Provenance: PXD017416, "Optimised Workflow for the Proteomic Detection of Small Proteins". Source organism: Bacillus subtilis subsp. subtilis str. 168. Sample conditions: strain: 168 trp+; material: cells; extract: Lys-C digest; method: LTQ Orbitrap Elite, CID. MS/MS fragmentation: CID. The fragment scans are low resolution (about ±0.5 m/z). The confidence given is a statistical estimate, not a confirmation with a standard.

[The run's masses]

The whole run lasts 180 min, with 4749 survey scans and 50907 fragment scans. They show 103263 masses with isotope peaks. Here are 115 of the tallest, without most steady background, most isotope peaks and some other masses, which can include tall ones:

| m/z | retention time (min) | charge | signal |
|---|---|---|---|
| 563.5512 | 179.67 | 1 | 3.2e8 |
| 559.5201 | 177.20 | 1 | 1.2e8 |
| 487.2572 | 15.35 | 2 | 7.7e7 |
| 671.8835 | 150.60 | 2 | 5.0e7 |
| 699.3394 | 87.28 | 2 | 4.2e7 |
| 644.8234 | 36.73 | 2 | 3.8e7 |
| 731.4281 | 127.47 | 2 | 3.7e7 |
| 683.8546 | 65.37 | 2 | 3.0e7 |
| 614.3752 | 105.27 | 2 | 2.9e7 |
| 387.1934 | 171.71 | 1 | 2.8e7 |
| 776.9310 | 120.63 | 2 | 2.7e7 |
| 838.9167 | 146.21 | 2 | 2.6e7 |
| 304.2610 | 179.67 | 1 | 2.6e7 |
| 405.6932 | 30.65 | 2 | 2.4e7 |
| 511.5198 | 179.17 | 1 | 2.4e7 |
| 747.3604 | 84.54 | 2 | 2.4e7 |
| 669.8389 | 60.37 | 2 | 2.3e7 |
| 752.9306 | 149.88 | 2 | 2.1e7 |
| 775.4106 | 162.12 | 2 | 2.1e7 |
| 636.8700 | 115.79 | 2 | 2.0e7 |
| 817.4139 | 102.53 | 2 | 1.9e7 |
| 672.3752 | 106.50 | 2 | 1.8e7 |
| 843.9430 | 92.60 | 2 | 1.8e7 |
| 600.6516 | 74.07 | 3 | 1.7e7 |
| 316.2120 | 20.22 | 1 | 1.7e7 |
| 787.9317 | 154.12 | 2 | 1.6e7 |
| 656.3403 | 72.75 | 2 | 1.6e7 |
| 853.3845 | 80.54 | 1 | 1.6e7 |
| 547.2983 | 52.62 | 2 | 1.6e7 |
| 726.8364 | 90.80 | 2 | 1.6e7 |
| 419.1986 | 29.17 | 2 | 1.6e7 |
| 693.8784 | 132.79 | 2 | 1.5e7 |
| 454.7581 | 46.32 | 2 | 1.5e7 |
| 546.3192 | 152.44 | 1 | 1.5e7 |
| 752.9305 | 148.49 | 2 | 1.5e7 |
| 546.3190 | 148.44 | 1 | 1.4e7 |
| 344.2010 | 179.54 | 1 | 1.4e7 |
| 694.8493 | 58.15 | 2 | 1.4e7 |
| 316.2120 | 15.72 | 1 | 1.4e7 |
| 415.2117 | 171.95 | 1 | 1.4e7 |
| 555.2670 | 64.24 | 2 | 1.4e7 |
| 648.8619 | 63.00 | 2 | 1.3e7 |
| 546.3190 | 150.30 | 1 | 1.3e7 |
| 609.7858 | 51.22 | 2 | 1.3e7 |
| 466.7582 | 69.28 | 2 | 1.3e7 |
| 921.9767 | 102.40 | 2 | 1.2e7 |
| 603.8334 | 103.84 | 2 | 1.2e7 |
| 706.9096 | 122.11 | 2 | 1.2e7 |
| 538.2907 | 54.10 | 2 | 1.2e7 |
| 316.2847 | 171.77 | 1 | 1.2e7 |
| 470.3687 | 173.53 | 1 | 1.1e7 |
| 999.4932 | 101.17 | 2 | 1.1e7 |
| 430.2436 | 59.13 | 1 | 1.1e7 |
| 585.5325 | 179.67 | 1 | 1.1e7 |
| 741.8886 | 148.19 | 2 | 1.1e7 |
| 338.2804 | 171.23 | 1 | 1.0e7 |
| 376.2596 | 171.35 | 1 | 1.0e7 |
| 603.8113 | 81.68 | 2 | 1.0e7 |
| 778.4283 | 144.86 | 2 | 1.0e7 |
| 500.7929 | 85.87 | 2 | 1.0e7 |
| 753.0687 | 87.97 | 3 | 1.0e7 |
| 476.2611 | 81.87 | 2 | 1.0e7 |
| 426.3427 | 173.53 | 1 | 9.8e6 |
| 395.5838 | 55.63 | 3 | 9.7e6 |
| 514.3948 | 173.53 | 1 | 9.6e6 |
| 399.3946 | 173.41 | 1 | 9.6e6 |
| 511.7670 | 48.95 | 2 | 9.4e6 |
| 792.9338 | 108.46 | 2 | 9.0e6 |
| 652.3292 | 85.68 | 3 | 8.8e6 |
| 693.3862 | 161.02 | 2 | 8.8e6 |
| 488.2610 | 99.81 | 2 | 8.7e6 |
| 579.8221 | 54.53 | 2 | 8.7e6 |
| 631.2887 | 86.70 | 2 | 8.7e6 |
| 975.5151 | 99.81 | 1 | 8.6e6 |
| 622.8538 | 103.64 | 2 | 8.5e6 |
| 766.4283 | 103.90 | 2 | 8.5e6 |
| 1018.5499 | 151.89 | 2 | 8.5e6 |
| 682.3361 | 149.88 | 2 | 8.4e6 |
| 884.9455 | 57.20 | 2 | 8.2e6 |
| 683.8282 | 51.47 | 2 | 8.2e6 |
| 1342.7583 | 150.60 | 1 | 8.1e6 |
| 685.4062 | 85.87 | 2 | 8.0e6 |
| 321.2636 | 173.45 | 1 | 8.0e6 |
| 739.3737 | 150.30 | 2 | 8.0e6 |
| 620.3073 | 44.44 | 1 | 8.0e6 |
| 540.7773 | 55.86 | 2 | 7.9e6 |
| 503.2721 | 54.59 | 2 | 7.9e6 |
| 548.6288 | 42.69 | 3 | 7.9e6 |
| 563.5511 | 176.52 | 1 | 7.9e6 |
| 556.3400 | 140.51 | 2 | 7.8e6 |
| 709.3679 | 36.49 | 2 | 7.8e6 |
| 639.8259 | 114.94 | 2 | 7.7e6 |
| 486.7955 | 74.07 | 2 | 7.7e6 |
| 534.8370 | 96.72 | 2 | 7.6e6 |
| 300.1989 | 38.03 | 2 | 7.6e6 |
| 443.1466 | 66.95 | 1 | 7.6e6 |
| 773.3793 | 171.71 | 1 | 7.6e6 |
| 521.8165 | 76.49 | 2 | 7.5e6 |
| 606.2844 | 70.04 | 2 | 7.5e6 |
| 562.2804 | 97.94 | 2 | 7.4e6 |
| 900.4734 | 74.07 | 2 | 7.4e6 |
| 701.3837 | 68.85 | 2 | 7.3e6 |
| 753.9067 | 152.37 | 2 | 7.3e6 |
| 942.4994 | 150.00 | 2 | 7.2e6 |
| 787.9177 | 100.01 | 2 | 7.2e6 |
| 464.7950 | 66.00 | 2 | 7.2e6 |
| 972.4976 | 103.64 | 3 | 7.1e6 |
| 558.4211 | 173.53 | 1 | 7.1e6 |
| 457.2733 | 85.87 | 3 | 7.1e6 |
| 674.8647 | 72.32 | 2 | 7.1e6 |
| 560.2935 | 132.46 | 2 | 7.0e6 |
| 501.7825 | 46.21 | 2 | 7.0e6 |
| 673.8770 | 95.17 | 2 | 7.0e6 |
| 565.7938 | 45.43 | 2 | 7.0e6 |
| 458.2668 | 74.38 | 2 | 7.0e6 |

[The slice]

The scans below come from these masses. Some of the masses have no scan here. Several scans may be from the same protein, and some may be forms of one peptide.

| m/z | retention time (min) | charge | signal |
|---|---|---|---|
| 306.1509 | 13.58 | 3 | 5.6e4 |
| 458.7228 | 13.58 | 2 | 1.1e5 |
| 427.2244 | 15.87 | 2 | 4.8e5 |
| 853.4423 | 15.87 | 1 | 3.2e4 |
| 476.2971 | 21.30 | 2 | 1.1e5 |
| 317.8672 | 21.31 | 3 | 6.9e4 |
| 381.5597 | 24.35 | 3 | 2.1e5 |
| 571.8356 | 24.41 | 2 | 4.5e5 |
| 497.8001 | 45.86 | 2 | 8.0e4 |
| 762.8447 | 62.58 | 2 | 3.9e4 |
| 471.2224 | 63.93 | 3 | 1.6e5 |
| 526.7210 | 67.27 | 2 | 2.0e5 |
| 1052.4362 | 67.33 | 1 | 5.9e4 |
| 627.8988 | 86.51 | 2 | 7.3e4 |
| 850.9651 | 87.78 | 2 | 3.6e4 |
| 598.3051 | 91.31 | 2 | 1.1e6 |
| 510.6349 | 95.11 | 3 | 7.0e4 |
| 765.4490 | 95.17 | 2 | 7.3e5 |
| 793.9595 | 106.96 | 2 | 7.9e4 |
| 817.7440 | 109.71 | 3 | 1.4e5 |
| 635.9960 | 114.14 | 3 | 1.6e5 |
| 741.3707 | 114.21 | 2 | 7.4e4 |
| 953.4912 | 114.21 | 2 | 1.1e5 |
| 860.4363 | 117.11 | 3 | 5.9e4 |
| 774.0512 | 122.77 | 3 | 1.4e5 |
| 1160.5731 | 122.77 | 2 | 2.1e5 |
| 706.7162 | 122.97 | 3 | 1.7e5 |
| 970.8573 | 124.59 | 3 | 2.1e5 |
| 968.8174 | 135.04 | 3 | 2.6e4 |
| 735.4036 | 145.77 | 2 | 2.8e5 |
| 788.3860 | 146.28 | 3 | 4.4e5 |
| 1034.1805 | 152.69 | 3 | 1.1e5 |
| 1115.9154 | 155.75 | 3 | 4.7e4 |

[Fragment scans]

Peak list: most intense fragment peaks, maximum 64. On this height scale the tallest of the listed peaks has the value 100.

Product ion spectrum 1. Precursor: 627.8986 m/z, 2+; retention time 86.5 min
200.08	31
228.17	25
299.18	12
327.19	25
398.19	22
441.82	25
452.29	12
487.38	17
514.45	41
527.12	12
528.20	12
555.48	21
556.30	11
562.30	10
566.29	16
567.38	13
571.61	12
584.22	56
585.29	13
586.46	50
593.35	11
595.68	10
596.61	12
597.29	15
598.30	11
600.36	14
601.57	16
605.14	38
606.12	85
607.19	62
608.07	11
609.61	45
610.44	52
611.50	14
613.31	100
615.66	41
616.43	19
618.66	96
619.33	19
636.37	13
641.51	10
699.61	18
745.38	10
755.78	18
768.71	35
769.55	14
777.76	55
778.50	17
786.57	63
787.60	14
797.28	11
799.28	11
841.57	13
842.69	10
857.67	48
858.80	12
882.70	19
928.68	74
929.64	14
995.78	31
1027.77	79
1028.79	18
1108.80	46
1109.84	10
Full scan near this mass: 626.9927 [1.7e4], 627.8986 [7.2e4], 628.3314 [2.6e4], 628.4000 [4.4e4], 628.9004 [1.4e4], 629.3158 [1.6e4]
Explained peaks:
m/z 200.08: a2
m/z 228.17: b2
m/z 299.18: a3
m/z 327.19: b3
m/z 398.19: b4
m/z 514.45: y10++
m/z 586.46: y5
m/z 618.66: prec-H2O++
m/z 699.61: y6
m/z 786.57: y7
m/z 787.60: y7 isotope
m/z 857.67: y8
m/z 858.80: y8 isotope
m/z 882.70: b9
m/z 928.68: y9
m/z 929.64: y9 isotope
m/z 995.78: b10
m/z 1027.77: y10
m/z 1028.79: y10 isotope
m/z 1108.80: b11
m/z 1109.84: b11 isotope
Suggested sequence: (cam)-GIVAASLGRLLK
Conf.: low
Protein: CTP synthase (pyrG, P13242), if the peptide is right

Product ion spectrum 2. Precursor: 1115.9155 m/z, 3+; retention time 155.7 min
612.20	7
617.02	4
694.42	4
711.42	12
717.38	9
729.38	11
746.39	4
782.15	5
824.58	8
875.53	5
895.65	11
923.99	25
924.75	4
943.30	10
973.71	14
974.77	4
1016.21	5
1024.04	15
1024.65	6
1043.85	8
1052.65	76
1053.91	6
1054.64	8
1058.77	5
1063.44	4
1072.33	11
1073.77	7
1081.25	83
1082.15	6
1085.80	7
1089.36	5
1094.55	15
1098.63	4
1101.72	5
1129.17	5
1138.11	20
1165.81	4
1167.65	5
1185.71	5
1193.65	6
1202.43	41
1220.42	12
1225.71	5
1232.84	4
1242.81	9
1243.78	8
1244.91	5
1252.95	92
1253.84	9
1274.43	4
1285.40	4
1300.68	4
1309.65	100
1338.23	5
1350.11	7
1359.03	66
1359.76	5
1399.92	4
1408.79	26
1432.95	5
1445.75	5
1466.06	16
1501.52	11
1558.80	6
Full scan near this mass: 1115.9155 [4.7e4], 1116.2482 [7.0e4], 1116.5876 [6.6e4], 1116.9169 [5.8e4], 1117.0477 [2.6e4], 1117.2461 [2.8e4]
Explained peaks:
m/z 612.20: b6-H2O
m/z 711.42: b7-H2O
m/z 717.38: y12++
m/z 729.38: b7 or y6-NH3
m/z 746.39: y6
m/z 875.53: y7
m/z 895.65: y15++
m/z 923.99: y16++
m/z 943.30: b9
m/z 973.71: y17++
m/z 1024.04: y18++
m/z 1052.65: y19++
m/z 1081.25: y20++
m/z 1138.11: y21++
m/z 1185.71: b11
m/z 1202.43: y22++
m/z 1242.81: b12
m/z 1243.78: b12 isotope
m/z 1252.95: y23++
m/z 1309.65: y24++
m/z 1359.03: y25++
m/z 1466.06: y27++
m/z 1501.52: y28++
Suggested sequence: ETNADVVITEIGGTVGDIESLPFLEAIRQMK
Conf.: high
Protein: CTP synthase (pyrG, P13242)

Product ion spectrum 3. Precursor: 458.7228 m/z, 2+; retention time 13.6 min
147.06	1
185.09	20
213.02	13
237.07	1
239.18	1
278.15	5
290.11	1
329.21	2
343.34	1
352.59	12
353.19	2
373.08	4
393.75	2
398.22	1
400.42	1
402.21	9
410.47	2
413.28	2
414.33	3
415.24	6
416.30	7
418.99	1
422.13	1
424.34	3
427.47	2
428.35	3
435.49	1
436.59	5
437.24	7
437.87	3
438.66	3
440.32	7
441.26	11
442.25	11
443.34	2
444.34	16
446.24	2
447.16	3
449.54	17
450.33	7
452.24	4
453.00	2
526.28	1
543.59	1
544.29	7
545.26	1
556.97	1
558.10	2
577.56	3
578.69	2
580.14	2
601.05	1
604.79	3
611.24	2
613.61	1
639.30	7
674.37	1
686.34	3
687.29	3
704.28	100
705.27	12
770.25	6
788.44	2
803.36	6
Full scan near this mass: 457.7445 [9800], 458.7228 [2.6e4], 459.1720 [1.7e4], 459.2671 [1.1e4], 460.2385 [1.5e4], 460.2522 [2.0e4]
Explained peaks:
m/z 185.09: a2
m/z 213.02: b2
m/z 278.15: y2
m/z 352.59: y5++
m/z 373.08: b3
m/z 402.21: y6++
m/z 415.24: y3
m/z 449.54: prec-H2O++
m/z 544.29: y4
m/z 545.26: y4 isotope
m/z 639.30: b5
m/z 686.34: y5-H2O
m/z 704.28: y5
m/z 705.27: y5 isotope
m/z 770.25: b6
m/z 803.36: y6
Suggested sequence: LVC(cam)EHMK
Conf.: high
Protein: CTP synthase (pyrG, P13242)

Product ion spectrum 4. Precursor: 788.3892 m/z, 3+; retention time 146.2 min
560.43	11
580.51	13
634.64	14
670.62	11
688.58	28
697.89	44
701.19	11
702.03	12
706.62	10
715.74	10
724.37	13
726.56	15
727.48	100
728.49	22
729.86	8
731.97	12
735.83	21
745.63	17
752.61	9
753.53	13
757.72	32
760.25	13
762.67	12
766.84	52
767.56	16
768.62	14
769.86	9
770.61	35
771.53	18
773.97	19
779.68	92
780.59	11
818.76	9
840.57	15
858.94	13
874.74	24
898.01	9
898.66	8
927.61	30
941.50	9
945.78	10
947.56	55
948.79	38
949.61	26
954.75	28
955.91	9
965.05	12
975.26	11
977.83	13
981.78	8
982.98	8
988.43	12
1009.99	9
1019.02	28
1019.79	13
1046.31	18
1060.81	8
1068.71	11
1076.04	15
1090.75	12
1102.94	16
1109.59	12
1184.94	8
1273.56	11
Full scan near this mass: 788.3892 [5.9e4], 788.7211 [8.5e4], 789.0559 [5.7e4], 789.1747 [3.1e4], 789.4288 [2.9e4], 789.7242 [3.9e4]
Explained peaks:
m/z 727.48: y6
m/z 728.49: y6 isotope
m/z 752.61: y13++
m/z 840.57: y7
m/z 874.74: y15++
m/z 927.61: y8
m/z 954.75: y16++
m/z 988.43: b17++
m/z 1019.02: y17++
m/z 1090.75: y9
m/z 1273.56: b11
Suggested sequence: (carb)-AVIEC(cam)EDADNLYSIPLELQK
Conf.: medium
Protein: CTP synthase (pyrG, P13242), if the peptide is right

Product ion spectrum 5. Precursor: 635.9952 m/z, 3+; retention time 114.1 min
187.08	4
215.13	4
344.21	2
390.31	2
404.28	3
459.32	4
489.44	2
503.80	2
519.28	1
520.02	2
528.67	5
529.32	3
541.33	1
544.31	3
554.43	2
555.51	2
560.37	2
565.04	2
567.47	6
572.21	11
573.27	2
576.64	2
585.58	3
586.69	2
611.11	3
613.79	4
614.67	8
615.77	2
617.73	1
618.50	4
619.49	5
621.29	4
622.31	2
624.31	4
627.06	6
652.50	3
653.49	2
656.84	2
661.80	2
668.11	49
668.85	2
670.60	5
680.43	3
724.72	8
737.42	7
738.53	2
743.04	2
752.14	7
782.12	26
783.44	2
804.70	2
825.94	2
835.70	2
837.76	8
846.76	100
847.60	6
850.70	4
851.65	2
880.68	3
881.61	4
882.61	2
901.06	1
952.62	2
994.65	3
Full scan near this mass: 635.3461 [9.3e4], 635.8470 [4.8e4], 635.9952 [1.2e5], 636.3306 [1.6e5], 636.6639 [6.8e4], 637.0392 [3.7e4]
Explained peaks:
m/z 215.13: b2
m/z 344.21: b3
m/z 404.28: y3
m/z 459.32: b4
m/z 567.47: y4
m/z 572.21: b5
m/z 573.27: b5 isotope
m/z 585.58: b11++
m/z 611.11: y10++
m/z 668.11: y12++
m/z 670.60: b13++
m/z 680.43: y5
m/z 724.72: y13++
m/z 737.42: y6
m/z 738.53: y6 isotope
m/z 752.14: b14++
m/z 782.12: y14++
m/z 837.76: y15-H2O++
m/z 846.76: y15++
m/z 850.70: y7
m/z 851.65: y7 isotope
m/z 880.68: b16++
Suggested sequence: DVEDLGGTLRLGLYPC(cam)K
Conf.: high
Protein: CTP synthase (pyrG, P13242)

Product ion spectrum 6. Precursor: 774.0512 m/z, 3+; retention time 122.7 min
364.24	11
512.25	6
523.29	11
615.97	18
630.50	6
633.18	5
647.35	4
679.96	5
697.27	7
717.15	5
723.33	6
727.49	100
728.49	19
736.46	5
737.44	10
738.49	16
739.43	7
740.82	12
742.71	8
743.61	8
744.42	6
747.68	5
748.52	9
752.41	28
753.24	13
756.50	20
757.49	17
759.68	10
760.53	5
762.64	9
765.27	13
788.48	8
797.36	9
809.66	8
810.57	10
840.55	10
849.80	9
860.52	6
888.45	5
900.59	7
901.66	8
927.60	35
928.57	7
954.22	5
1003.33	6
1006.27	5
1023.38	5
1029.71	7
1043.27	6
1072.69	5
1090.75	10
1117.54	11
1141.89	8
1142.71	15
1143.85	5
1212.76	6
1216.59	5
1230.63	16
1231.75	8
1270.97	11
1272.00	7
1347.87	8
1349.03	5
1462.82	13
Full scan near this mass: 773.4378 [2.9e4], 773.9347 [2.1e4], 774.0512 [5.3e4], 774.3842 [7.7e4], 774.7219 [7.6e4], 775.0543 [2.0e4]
Explained peaks:
m/z 364.24: y6++
m/z 615.97: b11++
m/z 630.50: y5
m/z 697.27: b12++
m/z 717.15: y12++
m/z 727.49: y6
m/z 728.49: y6 isotope
m/z 740.82: b13++
m/z 752.41: y13++
m/z 788.48: b14-H2O++
m/z 797.36: b14++
m/z 840.55: y7
m/z 888.45: b8
m/z 927.60: y8
m/z 928.57: y8 isotope
m/z 1003.33: b9
m/z 1072.69: y9-H2O
m/z 1090.75: y9
m/z 1117.54: b10
m/z 1230.63: b11
m/z 1231.75: b11 isotope
Suggested sequence: AVIEC(cam)EDADNLYSIPLELQK
Conf.: high
Protein: CTP synthase (pyrG, P13242)

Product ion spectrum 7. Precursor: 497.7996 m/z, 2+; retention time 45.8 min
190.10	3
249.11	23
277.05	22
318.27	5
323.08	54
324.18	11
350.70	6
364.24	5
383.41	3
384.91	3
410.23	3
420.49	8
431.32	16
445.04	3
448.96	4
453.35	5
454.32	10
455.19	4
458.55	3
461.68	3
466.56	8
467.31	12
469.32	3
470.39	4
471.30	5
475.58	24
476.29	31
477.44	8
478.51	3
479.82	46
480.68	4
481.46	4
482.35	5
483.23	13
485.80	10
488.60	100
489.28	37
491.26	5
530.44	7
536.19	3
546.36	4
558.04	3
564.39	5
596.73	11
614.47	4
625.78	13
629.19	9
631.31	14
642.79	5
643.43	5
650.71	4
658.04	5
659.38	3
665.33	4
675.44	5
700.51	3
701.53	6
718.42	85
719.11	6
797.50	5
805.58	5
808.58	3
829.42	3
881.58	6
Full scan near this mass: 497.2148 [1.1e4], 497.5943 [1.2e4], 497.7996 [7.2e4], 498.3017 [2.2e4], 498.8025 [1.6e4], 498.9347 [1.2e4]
Explained peaks: none made
Suggested sequence: no reliable match

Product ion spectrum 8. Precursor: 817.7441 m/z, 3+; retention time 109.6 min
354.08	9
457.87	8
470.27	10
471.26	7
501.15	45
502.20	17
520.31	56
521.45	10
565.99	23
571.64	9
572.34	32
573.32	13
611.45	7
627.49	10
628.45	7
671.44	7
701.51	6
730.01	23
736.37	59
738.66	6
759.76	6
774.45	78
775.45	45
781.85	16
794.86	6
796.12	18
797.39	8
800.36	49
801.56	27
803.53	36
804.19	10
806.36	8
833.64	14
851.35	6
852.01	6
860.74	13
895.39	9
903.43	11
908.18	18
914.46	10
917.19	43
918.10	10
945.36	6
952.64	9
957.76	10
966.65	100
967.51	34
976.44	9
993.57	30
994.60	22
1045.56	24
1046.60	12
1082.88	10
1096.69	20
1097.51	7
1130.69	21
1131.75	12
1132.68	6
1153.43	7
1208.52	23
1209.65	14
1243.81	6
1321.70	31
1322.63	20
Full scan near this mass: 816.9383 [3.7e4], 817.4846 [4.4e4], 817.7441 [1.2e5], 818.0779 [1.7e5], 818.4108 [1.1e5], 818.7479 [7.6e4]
Explained peaks:
m/z 457.87: b8++
m/z 520.31: y4
m/z 521.45: y4 isotope
m/z 565.99: y9++
m/z 572.34: b5
m/z 573.32: b5 isotope
m/z 627.49: y15+++
m/z 701.51: b6
m/z 730.01: b12++
m/z 736.37: y18+++
m/z 774.45: y19+++
m/z 797.39: b7-H2O
m/z 833.64: y7
m/z 851.35: b14-H2O++
m/z 860.74: b14++
m/z 908.18: b15-H2O++
m/z 914.46: b8
m/z 917.19: b15++
m/z 957.76: b16-H2O++
m/z 966.65: b16++
m/z 993.57: y8
m/z 994.60: y8 isotope
m/z 1045.56: b9
m/z 1046.60: b9 isotope
m/z 1096.69: b18++
m/z 1130.69: y9
m/z 1131.75: y9 isotope
m/z 1153.43: b19++
m/z 1208.52: b10
m/z 1209.65: b10 isotope
m/z 1243.81: y10
m/z 1321.70: b11
m/z 1322.63: b11 isotope
Suggested sequence: (carb)-SDIGRENVMYIHC(cam)TLVPYIK
Conf.: fairly high
Protein: CTP synthase (pyrG, P13242)

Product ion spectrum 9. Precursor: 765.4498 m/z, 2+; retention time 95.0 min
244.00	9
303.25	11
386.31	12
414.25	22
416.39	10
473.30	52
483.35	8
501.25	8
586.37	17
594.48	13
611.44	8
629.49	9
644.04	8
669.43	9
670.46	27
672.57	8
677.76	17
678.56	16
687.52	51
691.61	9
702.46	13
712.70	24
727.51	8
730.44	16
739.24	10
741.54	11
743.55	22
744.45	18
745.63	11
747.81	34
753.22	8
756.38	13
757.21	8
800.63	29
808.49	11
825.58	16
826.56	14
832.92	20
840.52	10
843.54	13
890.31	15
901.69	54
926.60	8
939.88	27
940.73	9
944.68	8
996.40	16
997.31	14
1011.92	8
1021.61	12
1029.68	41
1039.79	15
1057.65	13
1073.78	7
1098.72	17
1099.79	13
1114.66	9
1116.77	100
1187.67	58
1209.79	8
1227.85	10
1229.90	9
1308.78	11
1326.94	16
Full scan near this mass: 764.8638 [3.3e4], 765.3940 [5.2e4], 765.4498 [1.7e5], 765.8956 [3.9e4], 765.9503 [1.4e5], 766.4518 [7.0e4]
Explained peaks:
m/z 303.25: y3
m/z 386.31: a4
m/z 414.25: b4
m/z 416.39: y4
m/z 473.30: y5
m/z 483.35: b5-H2O
m/z 501.25: b5
m/z 586.37: y6
m/z 611.44: b6-H2O
m/z 629.49: b6
m/z 670.46: y7-NH3
m/z 672.57: y13++
m/z 687.52: y7
m/z 702.46: a7
m/z 730.44: b7
m/z 756.38: prec-H2O++
m/z 800.63: y8
m/z 825.58: b8-H2O
m/z 843.54: b8
m/z 901.69: y9
m/z 926.60: b9-H2O
m/z 944.68: b9
m/z 1029.68: y10
m/z 1057.65: b10
m/z 1098.72: y11-H2O
m/z 1099.79: y11-H2O isotope
m/z 1114.66: b11
m/z 1116.77: y11
m/z 1209.79: b12-H2O
m/z 1227.85: b12
m/z 1229.90: y12
m/z 1308.78: b13-H2O
Suggested sequence: VSNLSQTITIGLVGK
Conf.: high
Protein: CTP synthase (pyrG, P13242)

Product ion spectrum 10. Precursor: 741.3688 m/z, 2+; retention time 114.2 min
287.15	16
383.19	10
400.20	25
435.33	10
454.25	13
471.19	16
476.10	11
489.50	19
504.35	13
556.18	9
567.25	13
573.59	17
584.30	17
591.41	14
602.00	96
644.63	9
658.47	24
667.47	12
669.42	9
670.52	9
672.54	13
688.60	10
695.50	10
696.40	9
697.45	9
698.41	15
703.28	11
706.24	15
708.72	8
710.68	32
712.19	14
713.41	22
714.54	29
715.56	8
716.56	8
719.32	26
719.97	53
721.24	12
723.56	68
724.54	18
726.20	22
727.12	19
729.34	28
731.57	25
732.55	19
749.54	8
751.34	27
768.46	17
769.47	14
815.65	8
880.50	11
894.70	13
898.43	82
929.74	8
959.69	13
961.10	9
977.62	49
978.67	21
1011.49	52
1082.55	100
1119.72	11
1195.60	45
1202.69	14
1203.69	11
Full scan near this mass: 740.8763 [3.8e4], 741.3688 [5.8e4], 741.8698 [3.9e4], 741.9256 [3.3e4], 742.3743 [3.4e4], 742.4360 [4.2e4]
Explained peaks:
m/z 287.15: b2
m/z 383.19: b3-NH3
m/z 400.20: b3
m/z 454.25: b4-NH3
m/z 471.19: b4
m/z 567.25: b5-NH3
m/z 584.30: b5
m/z 591.41: y5
m/z 713.41: b6-H2O
m/z 751.34: y6
m/z 898.43: y7
m/z 1011.49: y8
m/z 1082.55: y9
m/z 1195.60: y10
Suggested sequence: DK(carb)IALFC(cam)DIDTK
Conf.: medium
Not ruled out: (carb)-DKIALFC(cam)DIDTK, very low
Protein: CTP synthase (pyrG, P13242)

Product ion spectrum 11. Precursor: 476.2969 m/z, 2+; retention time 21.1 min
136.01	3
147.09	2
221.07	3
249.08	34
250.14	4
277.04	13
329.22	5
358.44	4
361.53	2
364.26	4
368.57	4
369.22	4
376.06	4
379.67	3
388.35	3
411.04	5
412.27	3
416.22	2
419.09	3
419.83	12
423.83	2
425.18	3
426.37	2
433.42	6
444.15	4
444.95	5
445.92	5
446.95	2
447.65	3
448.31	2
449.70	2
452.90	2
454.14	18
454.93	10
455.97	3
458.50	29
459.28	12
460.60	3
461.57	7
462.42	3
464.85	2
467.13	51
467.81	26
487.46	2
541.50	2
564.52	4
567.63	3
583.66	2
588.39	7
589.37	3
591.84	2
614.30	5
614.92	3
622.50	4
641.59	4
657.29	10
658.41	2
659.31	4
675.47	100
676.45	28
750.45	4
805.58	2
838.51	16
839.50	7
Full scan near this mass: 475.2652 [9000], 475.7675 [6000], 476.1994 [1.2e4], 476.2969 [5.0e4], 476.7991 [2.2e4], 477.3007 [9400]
Explained peaks:
m/z 136.01: imm. Y
m/z 147.09: y1
m/z 249.08: a2
m/z 277.04: b2
m/z 364.26: b3
m/z 388.35: y3
m/z 419.83: y7++
m/z 467.13: prec-H2O++
m/z 487.46: y4
m/z 588.39: y5
m/z 589.37: y5 isotope
m/z 659.31: b6-H2O
m/z 675.47: y6
m/z 676.45: y6 isotope
m/z 805.58: b7
m/z 838.51: y7
m/z 839.50: y7 isotope
Suggested sequence: IYSTVLKK
Conf.: high
Protein: CTP synthase (pyrG, P13242)

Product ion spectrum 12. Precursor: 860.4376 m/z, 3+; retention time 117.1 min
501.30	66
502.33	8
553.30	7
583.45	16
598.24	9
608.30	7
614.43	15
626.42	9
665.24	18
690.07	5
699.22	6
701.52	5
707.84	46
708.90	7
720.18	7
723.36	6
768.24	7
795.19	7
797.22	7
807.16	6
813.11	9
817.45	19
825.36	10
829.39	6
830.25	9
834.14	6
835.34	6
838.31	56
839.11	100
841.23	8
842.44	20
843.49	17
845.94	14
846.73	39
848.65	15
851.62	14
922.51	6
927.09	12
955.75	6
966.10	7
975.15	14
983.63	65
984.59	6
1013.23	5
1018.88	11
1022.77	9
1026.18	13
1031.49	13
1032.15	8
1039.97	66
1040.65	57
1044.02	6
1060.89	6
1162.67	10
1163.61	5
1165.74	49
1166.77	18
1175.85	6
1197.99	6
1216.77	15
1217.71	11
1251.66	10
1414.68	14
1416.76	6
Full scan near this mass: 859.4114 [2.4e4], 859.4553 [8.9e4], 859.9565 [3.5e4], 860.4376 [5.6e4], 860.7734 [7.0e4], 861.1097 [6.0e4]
Explained peaks:
m/z 501.30: y4
m/z 502.33: y4 isotope
m/z 553.30: b11-H2O++
m/z 583.45: y10++
m/z 614.43: y5
m/z 626.42: b12++
m/z 665.24: y11++
m/z 707.84: b13++
m/z 723.36: b7
m/z 813.11: b15++
m/z 838.31: b8
m/z 842.44: y7
m/z 927.09: b17++
m/z 983.63: b18++
m/z 1039.97: b19++
m/z 1165.74: y10
m/z 1166.77: y10 isotope
m/z 1251.66: b12
m/z 1414.68: b13
Suggested sequence: (cam)-GAHSAEIDPSTQYPIIDLLPEQK
Conf.: low
Not ruled out: GAH(cam)SAEIDPSTQYPIIDLLPEQK, very low
Protein: CTP synthase (pyrG, P13242), if the peptide is right

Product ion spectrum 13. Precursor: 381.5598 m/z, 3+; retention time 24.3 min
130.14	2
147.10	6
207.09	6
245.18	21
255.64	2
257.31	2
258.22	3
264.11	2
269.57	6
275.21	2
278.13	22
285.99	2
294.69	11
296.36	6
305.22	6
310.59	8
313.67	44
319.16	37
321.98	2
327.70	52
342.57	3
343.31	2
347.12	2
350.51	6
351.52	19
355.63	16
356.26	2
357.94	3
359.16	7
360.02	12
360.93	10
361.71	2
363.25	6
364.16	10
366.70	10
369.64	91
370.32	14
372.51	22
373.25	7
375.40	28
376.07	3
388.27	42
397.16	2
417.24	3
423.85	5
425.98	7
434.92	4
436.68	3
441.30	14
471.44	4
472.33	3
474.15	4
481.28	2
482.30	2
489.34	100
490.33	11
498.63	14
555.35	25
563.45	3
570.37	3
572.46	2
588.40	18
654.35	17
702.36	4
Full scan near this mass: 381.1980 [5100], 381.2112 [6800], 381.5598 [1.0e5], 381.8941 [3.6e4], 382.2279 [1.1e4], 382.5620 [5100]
Explained peaks:
m/z 130.14: y1-NH3
m/z 147.10: y1
m/z 245.18: y4++
m/z 275.21: y2
m/z 278.13: b5++
m/z 294.69: y5++
m/z 319.16: b6-H2O++ or b6-NH3++
m/z 327.70: b6++
m/z 388.27: y3
m/z 434.92: b8++
m/z 441.30: b4
m/z 489.34: y4
m/z 490.33: y4 isotope
m/z 498.63: b9++
m/z 555.35: b5
m/z 588.40: y5
m/z 654.35: b6
m/z 702.36: y6
Suggested sequence: NRGLNVTIQK
Conf.: high
Protein: CTP synthase (pyrG, P13242)

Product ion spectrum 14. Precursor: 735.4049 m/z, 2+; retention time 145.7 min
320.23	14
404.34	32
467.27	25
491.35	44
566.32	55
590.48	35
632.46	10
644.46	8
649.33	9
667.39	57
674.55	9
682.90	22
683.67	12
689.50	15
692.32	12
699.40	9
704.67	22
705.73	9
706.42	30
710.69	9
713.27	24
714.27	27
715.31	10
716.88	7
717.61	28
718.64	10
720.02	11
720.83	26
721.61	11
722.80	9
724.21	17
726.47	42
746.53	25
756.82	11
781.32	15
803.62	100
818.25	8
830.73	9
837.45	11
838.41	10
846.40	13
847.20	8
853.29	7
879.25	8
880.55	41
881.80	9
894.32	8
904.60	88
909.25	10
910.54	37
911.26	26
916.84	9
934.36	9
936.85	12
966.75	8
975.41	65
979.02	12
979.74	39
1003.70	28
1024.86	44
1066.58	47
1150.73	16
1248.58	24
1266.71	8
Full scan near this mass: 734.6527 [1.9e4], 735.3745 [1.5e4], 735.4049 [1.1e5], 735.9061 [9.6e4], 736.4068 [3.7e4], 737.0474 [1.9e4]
Explained peaks:
m/z 320.23: b2
m/z 404.34: y4
m/z 467.27: b3
m/z 491.35: y5
m/z 566.32: b4
m/z 590.48: y6
m/z 632.46: y13++
m/z 649.33: b5-H2O
m/z 667.39: b5
m/z 689.50: y7
m/z 706.42: b6-H2O
m/z 726.47: prec-H2O++
m/z 746.53: y8
m/z 781.32: b7
m/z 803.62: y9
m/z 880.55: b8
m/z 904.60: y10
m/z 979.74: b9
m/z 1003.70: y11
m/z 1066.58: b10
m/z 1150.73: y12
m/z 1266.71: b12
Suggested sequence: (carb)-YIFVTGGVVSSLGK
Conf.: fairly high
Protein: CTP synthase (pyrG, P13242)

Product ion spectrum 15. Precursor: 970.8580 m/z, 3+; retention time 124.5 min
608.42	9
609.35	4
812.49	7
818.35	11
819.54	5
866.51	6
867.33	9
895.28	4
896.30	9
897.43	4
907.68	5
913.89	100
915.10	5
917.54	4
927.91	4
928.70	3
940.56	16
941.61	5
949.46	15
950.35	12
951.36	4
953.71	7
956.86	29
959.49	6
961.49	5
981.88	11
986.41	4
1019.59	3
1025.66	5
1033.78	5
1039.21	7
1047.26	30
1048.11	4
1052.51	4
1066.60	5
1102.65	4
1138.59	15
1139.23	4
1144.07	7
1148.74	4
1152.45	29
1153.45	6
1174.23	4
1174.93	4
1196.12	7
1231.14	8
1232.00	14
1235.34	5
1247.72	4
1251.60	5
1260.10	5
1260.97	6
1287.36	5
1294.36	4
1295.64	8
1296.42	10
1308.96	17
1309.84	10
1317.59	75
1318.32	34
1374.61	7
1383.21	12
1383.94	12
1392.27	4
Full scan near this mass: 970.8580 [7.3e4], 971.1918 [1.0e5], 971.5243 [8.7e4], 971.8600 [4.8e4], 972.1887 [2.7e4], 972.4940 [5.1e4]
Explained peaks:
m/z 608.42: y5
m/z 609.35: y5 isotope
m/z 812.49: b7
m/z 818.35: y7
m/z 819.54: y7 isotope
m/z 866.51: b15++
m/z 913.89: y24+++
m/z 940.56: b8
m/z 941.61: b8 isotope
m/z 949.46: y8
m/z 981.88: b17++
m/z 1019.59: b9-H2O
m/z 1047.26: b18++
m/z 1152.45: b20++
m/z 1235.34: y22++
m/z 1247.72: b11-NH3
m/z 1317.59: b23++
m/z 1383.21: b24++
Suggested sequence: (carb)-ELRSLGIQPNIIVVRTEMPISQDMK
Conf.: medium
Protein: CTP synthase (pyrG, P13242), if the peptide is right

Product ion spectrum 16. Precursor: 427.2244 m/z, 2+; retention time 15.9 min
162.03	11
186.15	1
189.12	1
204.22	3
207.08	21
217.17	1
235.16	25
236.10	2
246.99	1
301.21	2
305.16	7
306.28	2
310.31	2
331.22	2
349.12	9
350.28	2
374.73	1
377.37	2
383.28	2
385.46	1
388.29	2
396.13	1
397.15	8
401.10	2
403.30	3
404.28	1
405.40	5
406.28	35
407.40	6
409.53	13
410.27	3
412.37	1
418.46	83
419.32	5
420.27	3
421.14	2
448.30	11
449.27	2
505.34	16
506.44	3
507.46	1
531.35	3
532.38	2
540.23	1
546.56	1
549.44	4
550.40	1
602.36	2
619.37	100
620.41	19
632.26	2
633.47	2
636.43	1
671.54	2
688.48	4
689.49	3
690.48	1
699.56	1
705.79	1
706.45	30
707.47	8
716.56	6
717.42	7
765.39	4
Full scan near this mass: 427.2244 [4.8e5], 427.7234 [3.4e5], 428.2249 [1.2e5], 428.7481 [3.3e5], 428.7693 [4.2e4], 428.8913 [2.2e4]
Explained peaks:
m/z 204.22: y2
m/z 207.08: a2
m/z 235.16: b2
m/z 305.16: y3
m/z 310.31: y6++
m/z 349.12: b3
m/z 350.28: b3 isotope
m/z 388.29: y4-H2O
m/z 406.28: y4
m/z 407.40: y4 isotope
m/z 418.46: prec-H2O++
m/z 448.30: b4
m/z 449.27: b4 isotope
m/z 505.34: y5
m/z 506.44: y5 isotope
m/z 531.35: b5-H2O
m/z 549.44: b5
m/z 550.40: b5 isotope
m/z 602.36: y6-NH3
m/z 619.37: y6
m/z 620.41: y6 isotope
m/z 632.26: b6-H2O
m/z 688.48: y7-H2O
m/z 706.45: y7
Suggested sequence: FSNVTTGK
Conf.: high
Protein: CTP synthase (pyrG, P13242)

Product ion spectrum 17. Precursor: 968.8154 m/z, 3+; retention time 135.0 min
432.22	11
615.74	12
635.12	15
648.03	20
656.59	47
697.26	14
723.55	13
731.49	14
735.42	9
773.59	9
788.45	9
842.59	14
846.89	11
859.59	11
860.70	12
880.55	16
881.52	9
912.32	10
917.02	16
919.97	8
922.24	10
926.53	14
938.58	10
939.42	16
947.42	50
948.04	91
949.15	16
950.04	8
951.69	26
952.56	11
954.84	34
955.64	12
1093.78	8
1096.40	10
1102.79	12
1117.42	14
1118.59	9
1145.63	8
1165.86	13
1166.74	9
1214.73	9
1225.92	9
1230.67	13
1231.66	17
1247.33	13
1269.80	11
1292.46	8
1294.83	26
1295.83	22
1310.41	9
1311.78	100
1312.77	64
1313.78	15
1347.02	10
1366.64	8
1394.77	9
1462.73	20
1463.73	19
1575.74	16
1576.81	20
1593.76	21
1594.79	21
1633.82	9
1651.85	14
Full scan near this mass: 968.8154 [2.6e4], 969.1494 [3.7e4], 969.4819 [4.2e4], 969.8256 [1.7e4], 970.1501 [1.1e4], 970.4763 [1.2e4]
Explained peaks:
m/z 432.22: y4
m/z 656.59: y11++
m/z 731.49: y6
m/z 735.42: y19+++
m/z 788.45: b14-H2O++
m/z 859.59: y7
m/z 912.32: y23+++
m/z 951.69: y16++
m/z 1117.42: b10
m/z 1118.59: b10 isotope
m/z 1214.73: y10
m/z 1230.67: b11
m/z 1294.83: y11-NH3
m/z 1295.83: y11-NH3 isotope
m/z 1311.78: y11
m/z 1312.77: y11 isotope
m/z 1575.74: b14-H2O
m/z 1593.76: b14
m/z 1594.79: b14 isotope
Suggested sequence: AVIEC(cam)EDADNLYSIPLELQK(carb)QGLDK
Conf.: low
Protein: CTP synthase (pyrG, P13242), if the peptide is right

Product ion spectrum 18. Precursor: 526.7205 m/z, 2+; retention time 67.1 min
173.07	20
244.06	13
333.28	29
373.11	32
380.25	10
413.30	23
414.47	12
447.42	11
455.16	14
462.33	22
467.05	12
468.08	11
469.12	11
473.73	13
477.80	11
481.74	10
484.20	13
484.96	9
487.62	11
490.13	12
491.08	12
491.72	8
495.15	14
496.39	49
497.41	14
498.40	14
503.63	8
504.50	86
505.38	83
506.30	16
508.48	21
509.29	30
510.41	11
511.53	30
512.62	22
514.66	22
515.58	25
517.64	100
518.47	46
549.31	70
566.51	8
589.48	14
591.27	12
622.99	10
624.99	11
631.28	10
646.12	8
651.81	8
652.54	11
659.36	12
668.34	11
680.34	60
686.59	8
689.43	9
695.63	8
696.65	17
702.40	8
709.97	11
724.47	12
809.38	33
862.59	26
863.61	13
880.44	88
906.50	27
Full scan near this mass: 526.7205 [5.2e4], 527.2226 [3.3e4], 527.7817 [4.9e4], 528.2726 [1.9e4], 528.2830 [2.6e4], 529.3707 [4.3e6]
Explained peaks:
m/z 173.07: b1
m/z 244.06: b2
m/z 333.28: y2
m/z 373.11: b3
m/z 462.33: y3
m/z 517.64: prec-H2O++
m/z 549.31: y4
m/z 591.27: b5
m/z 680.34: y5
m/z 809.38: y6
m/z 880.44: y7
Suggested sequence: (carb)-EAEMSEWK
Conf.: fairly high
Protein: CTP synthase (pyrG, P13242)

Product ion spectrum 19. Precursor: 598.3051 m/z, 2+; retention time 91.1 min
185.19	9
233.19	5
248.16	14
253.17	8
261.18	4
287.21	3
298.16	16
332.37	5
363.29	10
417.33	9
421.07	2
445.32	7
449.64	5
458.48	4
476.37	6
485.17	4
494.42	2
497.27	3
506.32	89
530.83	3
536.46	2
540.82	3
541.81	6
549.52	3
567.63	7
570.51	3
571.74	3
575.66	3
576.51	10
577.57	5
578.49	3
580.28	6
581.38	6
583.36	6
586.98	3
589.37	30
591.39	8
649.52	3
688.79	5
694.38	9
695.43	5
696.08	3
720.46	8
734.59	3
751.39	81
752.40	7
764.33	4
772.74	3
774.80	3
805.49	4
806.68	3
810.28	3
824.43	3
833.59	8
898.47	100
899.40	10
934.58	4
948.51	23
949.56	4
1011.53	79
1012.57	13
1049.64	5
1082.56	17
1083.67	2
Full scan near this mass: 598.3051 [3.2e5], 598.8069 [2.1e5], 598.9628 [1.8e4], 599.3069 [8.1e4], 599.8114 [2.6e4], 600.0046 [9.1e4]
Explained peaks:
m/z 185.19: b2
m/z 248.16: y2
m/z 298.16: b3
m/z 363.29: y3
m/z 417.33: a4
m/z 445.32: b4
m/z 476.37: y4
m/z 506.32: y8++
m/z 541.81: y9++
m/z 589.37: prec-H2O++
m/z 591.39: y5
m/z 720.46: b6
m/z 751.39: y6
m/z 752.40: y6 isotope
m/z 805.49: a7
m/z 833.59: b7
m/z 898.47: y7
m/z 899.40: y7 isotope
m/z 948.51: b8
m/z 949.56: b8 isotope
m/z 1011.53: y8
m/z 1012.57: y8 isotope
m/z 1049.64: b9
m/z 1082.56: y9
m/z 1083.67: y9 isotope
Suggested sequence: IALFC(cam)DIDTK
Conf.: high
Protein: CTP synthase (pyrG, P13242)

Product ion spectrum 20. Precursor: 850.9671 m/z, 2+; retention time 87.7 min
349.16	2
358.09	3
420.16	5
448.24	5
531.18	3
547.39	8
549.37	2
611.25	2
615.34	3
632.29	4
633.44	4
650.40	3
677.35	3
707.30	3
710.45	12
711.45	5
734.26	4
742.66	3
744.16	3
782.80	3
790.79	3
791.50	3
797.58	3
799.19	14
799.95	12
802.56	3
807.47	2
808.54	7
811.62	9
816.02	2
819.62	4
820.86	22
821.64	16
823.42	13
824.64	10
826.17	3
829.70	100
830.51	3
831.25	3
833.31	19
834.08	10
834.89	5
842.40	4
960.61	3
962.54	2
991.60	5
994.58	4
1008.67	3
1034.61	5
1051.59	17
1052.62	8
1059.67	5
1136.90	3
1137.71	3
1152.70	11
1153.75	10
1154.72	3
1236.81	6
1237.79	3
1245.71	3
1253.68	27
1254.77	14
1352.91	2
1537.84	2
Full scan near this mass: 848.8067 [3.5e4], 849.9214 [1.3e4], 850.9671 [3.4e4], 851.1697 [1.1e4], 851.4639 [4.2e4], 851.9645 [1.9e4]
Relative to scan 16, the neutral mass is about 847.49 Da heavier. The peaks in common include that scan's b3, b4 and b5. Moved by the same mass: that scan's y2 to 1051.59 (y9 here), y3 to 1152.70 (y10 here), y4 to 1253.68 (y11 here), y5 to 1352.91 (y12 here).
Explained peaks:
m/z 349.16: b3
m/z 420.16: a4
m/z 448.24: b4
m/z 547.39: y5
m/z 549.37: b5
m/z 632.29: b6-H2O
m/z 633.44: b6-NH3
m/z 650.40: b6
m/z 707.30: b7
m/z 710.45: y6
m/z 711.45: y6 isotope
m/z 823.42: y7
m/z 991.60: b9
m/z 994.58: y8
m/z 1034.61: y9-NH3
m/z 1051.59: y9
m/z 1052.62: y9 isotope
m/z 1152.70: y10
m/z 1153.75: y10 isotope
m/z 1236.81: y11-NH3
m/z 1237.79: y11-NH3 isotope
m/z 1253.68: y11
m/z 1254.77: y11 isotope
m/z 1352.91: y12
m/z 1537.84: b14-NH3
Suggested sequence: FSNVTTGK(carb)IYSTVLK
Conf.: fairly high
Protein: CTP synthase (pyrG, P13242)

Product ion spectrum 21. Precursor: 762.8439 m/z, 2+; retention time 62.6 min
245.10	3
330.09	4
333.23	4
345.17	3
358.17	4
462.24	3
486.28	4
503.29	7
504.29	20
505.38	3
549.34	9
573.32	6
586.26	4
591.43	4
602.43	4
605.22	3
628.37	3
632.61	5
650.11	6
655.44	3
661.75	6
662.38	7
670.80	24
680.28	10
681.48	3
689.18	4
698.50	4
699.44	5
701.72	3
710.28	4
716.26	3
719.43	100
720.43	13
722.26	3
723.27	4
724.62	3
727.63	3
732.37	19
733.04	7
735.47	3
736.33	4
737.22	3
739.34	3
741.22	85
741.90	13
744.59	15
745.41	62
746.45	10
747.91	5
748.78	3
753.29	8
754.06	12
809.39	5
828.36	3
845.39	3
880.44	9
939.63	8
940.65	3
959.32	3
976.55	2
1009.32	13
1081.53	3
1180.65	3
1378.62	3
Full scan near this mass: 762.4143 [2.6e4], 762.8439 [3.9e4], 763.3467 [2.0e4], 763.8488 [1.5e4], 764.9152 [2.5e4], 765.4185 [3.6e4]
Compared with scan 18, the neutral mass is about 472.25 Da heavier. Shared peaks include scan 18's y2, y3, y4, y5, y6 and y7. Moved by the same mass: scan 18's b2 to 716.26 (b6 here), b3 to 845.39 (b7 here).
Explained peaks:
m/z 333.23: y2
m/z 345.17: b3
m/z 462.24: y3
m/z 549.34: y4
m/z 628.37: b5-NH3
m/z 670.80: y10++
m/z 680.28: y5
m/z 699.44: b6-NH3
m/z 716.26: b6
m/z 754.06: prec-H2O++
m/z 809.39: y6
m/z 828.36: b7-NH3
m/z 845.39: b7
m/z 880.44: y7
m/z 959.32: b8-NH3
m/z 976.55: b8
m/z 1009.32: y8
m/z 1180.65: y9
m/z 1378.62: b11
Suggested sequence: LAC(cam)K(carb)EAEMSEWK
Conf.: fairly high
Protein: CTP synthase (pyrG, P13242)

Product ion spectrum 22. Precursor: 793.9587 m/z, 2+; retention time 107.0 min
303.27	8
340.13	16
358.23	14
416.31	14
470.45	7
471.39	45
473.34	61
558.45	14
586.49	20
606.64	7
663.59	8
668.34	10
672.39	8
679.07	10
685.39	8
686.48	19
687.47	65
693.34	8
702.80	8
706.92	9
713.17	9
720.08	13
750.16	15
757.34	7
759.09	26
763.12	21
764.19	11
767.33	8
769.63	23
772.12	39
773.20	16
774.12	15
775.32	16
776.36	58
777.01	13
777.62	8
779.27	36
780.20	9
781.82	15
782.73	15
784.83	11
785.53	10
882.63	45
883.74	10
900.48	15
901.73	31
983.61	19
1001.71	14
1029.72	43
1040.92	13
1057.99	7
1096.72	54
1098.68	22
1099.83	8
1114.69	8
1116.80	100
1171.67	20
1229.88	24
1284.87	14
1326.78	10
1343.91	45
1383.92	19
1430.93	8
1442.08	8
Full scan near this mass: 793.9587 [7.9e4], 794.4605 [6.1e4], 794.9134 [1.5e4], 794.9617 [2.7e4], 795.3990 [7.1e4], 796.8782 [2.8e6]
Compared with scan 9, this peptide measures about 57.02 Da heavier. Shared peaks include scan 9's y4, y5, y6, y7, y9, y10, y11 and y12. Shifted by that mass: scan 9's b4 to 471.39, b5 to 558.45, b6 to 686.48, b8 to 900.48, b9 to 1001.71.
Explained peaks:
m/z 303.27: y3
m/z 358.23: b3
m/z 416.31: y4
m/z 471.39: b4
m/z 473.34: y5
m/z 558.45: b5
m/z 586.49: y6
m/z 606.64: y12-H2O++
m/z 686.48: b6
m/z 687.47: y7
m/z 882.63: b8-H2O
m/z 883.74: b8-H2O isotope
m/z 900.48: b8
m/z 901.73: y9
m/z 983.61: b9-H2O
m/z 1001.71: b9
m/z 1029.72: y10
m/z 1096.72: b10-H2O
m/z 1114.69: b10
m/z 1116.80: y11
m/z 1171.67: b11
m/z 1229.88: y12
m/z 1284.87: b12
m/z 1343.91: y13
m/z 1383.92: b13
m/z 1430.93: y14
Suggested sequence: (cam)-VSNLSQTITIGLVGK
Conf.: fairly high
Protein: CTP synthase (pyrG, P13242)

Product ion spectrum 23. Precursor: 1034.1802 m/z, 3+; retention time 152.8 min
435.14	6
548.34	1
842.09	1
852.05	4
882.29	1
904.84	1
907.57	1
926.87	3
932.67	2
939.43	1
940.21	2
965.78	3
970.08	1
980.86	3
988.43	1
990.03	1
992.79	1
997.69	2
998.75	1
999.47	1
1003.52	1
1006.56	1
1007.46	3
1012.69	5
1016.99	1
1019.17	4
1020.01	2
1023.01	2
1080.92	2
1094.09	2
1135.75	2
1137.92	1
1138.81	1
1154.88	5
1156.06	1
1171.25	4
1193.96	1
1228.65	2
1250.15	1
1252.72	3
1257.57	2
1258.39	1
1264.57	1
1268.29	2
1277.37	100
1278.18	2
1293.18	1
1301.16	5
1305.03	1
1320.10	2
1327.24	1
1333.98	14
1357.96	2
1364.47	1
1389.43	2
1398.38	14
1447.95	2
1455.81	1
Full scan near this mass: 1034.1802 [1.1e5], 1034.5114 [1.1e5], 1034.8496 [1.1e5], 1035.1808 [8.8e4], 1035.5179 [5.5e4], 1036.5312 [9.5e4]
Explained peaks:
m/z 435.14: b3
m/z 852.05: y23+++
m/z 932.67: y25+++
m/z 965.78: y26+++
m/z 997.69: y18++
m/z 1135.75: y20++
m/z 1171.25: y21++
m/z 1268.29: y23-H2O++
m/z 1277.37: y23++
m/z 1333.98: y24++
m/z 1389.43: y25-H2O++
m/z 1398.38: y25++
m/z 1447.95: y26++
Suggested sequence: (carb)-YVELPDAYISVVESLRHAGYAFDTDVK
Conf.: very low
Protein: CTP synthase (pyrG, P13242), if the peptide is right

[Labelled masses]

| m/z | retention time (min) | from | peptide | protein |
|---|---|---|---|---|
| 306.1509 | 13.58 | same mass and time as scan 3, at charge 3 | LVC(cam)EHMK | pyrG |
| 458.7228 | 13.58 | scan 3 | LVC(cam)EHMK | pyrG |
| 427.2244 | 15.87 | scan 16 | FSNVTTGK | pyrG |
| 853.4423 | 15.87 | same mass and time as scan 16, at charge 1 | FSNVTTGK | pyrG |
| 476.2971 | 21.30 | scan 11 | IYSTVLKK | pyrG |
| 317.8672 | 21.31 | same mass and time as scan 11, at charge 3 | IYSTVLKK | pyrG |
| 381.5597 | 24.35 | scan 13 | NRGLNVTIQK | pyrG |
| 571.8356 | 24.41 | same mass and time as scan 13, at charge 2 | NRGLNVTIQK | pyrG |
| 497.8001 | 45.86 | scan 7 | unassigned | - |
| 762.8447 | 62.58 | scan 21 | LAC(cam)K(carb)EAEMSEWK | pyrG |
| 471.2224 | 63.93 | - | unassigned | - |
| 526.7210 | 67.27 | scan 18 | (carb)-EAEMSEWK | pyrG |
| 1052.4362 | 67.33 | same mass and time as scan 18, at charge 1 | (carb)-EAEMSEWK | pyrG |
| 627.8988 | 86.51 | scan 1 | (cam)-GIVAASLGRLLK (only a guess) | pyrG, if the peptide is right |
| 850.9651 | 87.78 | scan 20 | FSNVTTGK(carb)IYSTVLK | pyrG |
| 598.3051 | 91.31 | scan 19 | IALFC(cam)DIDTK | pyrG |
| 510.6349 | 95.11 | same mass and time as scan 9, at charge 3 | VSNLSQTITIGLVGK | pyrG |
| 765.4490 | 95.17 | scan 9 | VSNLSQTITIGLVGK | pyrG |
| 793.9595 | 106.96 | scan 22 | (cam)-VSNLSQTITIGLVGK | pyrG |
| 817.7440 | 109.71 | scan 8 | (carb)-SDIGRENVMYIHC(cam)TLVPYIK | pyrG |
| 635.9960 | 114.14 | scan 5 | DVEDLGGTLRLGLYPC(cam)K | pyrG |
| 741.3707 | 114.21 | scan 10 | DK(carb)IALFC(cam)DIDTK (site uncertain) | pyrG |
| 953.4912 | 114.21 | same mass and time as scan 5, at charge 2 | DVEDLGGTLRLGLYPC(cam)K | pyrG |
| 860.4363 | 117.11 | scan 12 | (cam)-GAHSAEIDPSTQYPIIDLLPEQK (only a guess) | pyrG, if the peptide is right |
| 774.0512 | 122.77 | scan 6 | AVIEC(cam)EDADNLYSIPLELQK | pyrG |
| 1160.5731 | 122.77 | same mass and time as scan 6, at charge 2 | AVIEC(cam)EDADNLYSIPLELQK | pyrG |
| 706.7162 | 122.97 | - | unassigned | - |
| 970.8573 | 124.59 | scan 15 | (carb)-ELRSLGIQPNIIVVRTEMPISQDMK (uncertain) | pyrG, if the peptide is right |
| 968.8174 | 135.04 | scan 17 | AVIEC(cam)EDADNLYSIPLELQK(carb)QGLDK (only a guess) | pyrG, if the peptide is right |
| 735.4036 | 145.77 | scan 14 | (carb)-YIFVTGGVVSSLGK | pyrG |
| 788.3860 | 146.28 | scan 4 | (carb)-AVIEC(cam)EDADNLYSIPLELQK (uncertain) | pyrG, if the peptide is right |
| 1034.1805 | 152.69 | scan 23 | (carb)-YVELPDAYISVVESLRHAGYAFDTDVK (only a guess) | pyrG, if the peptide is right |
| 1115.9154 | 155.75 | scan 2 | ETNADVVITEIGGTVGDIESLPFLEAIRQMK | pyrG |

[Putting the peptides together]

- Scans 2, 3, 5, 6, 8, 9, 10, 11, 13, 14, 16, 18, 19, 20, 21 and 22: 15 peptides of CTP synthase (pyrG, P13242). These scans cover residues 4-17, 30-39, 86-101, 132-182, 223-254, 260-278, 284-298 and 423-439 of its 535 residues. Scans 1, 4, 12, 15, 17 and 23 may belong here too.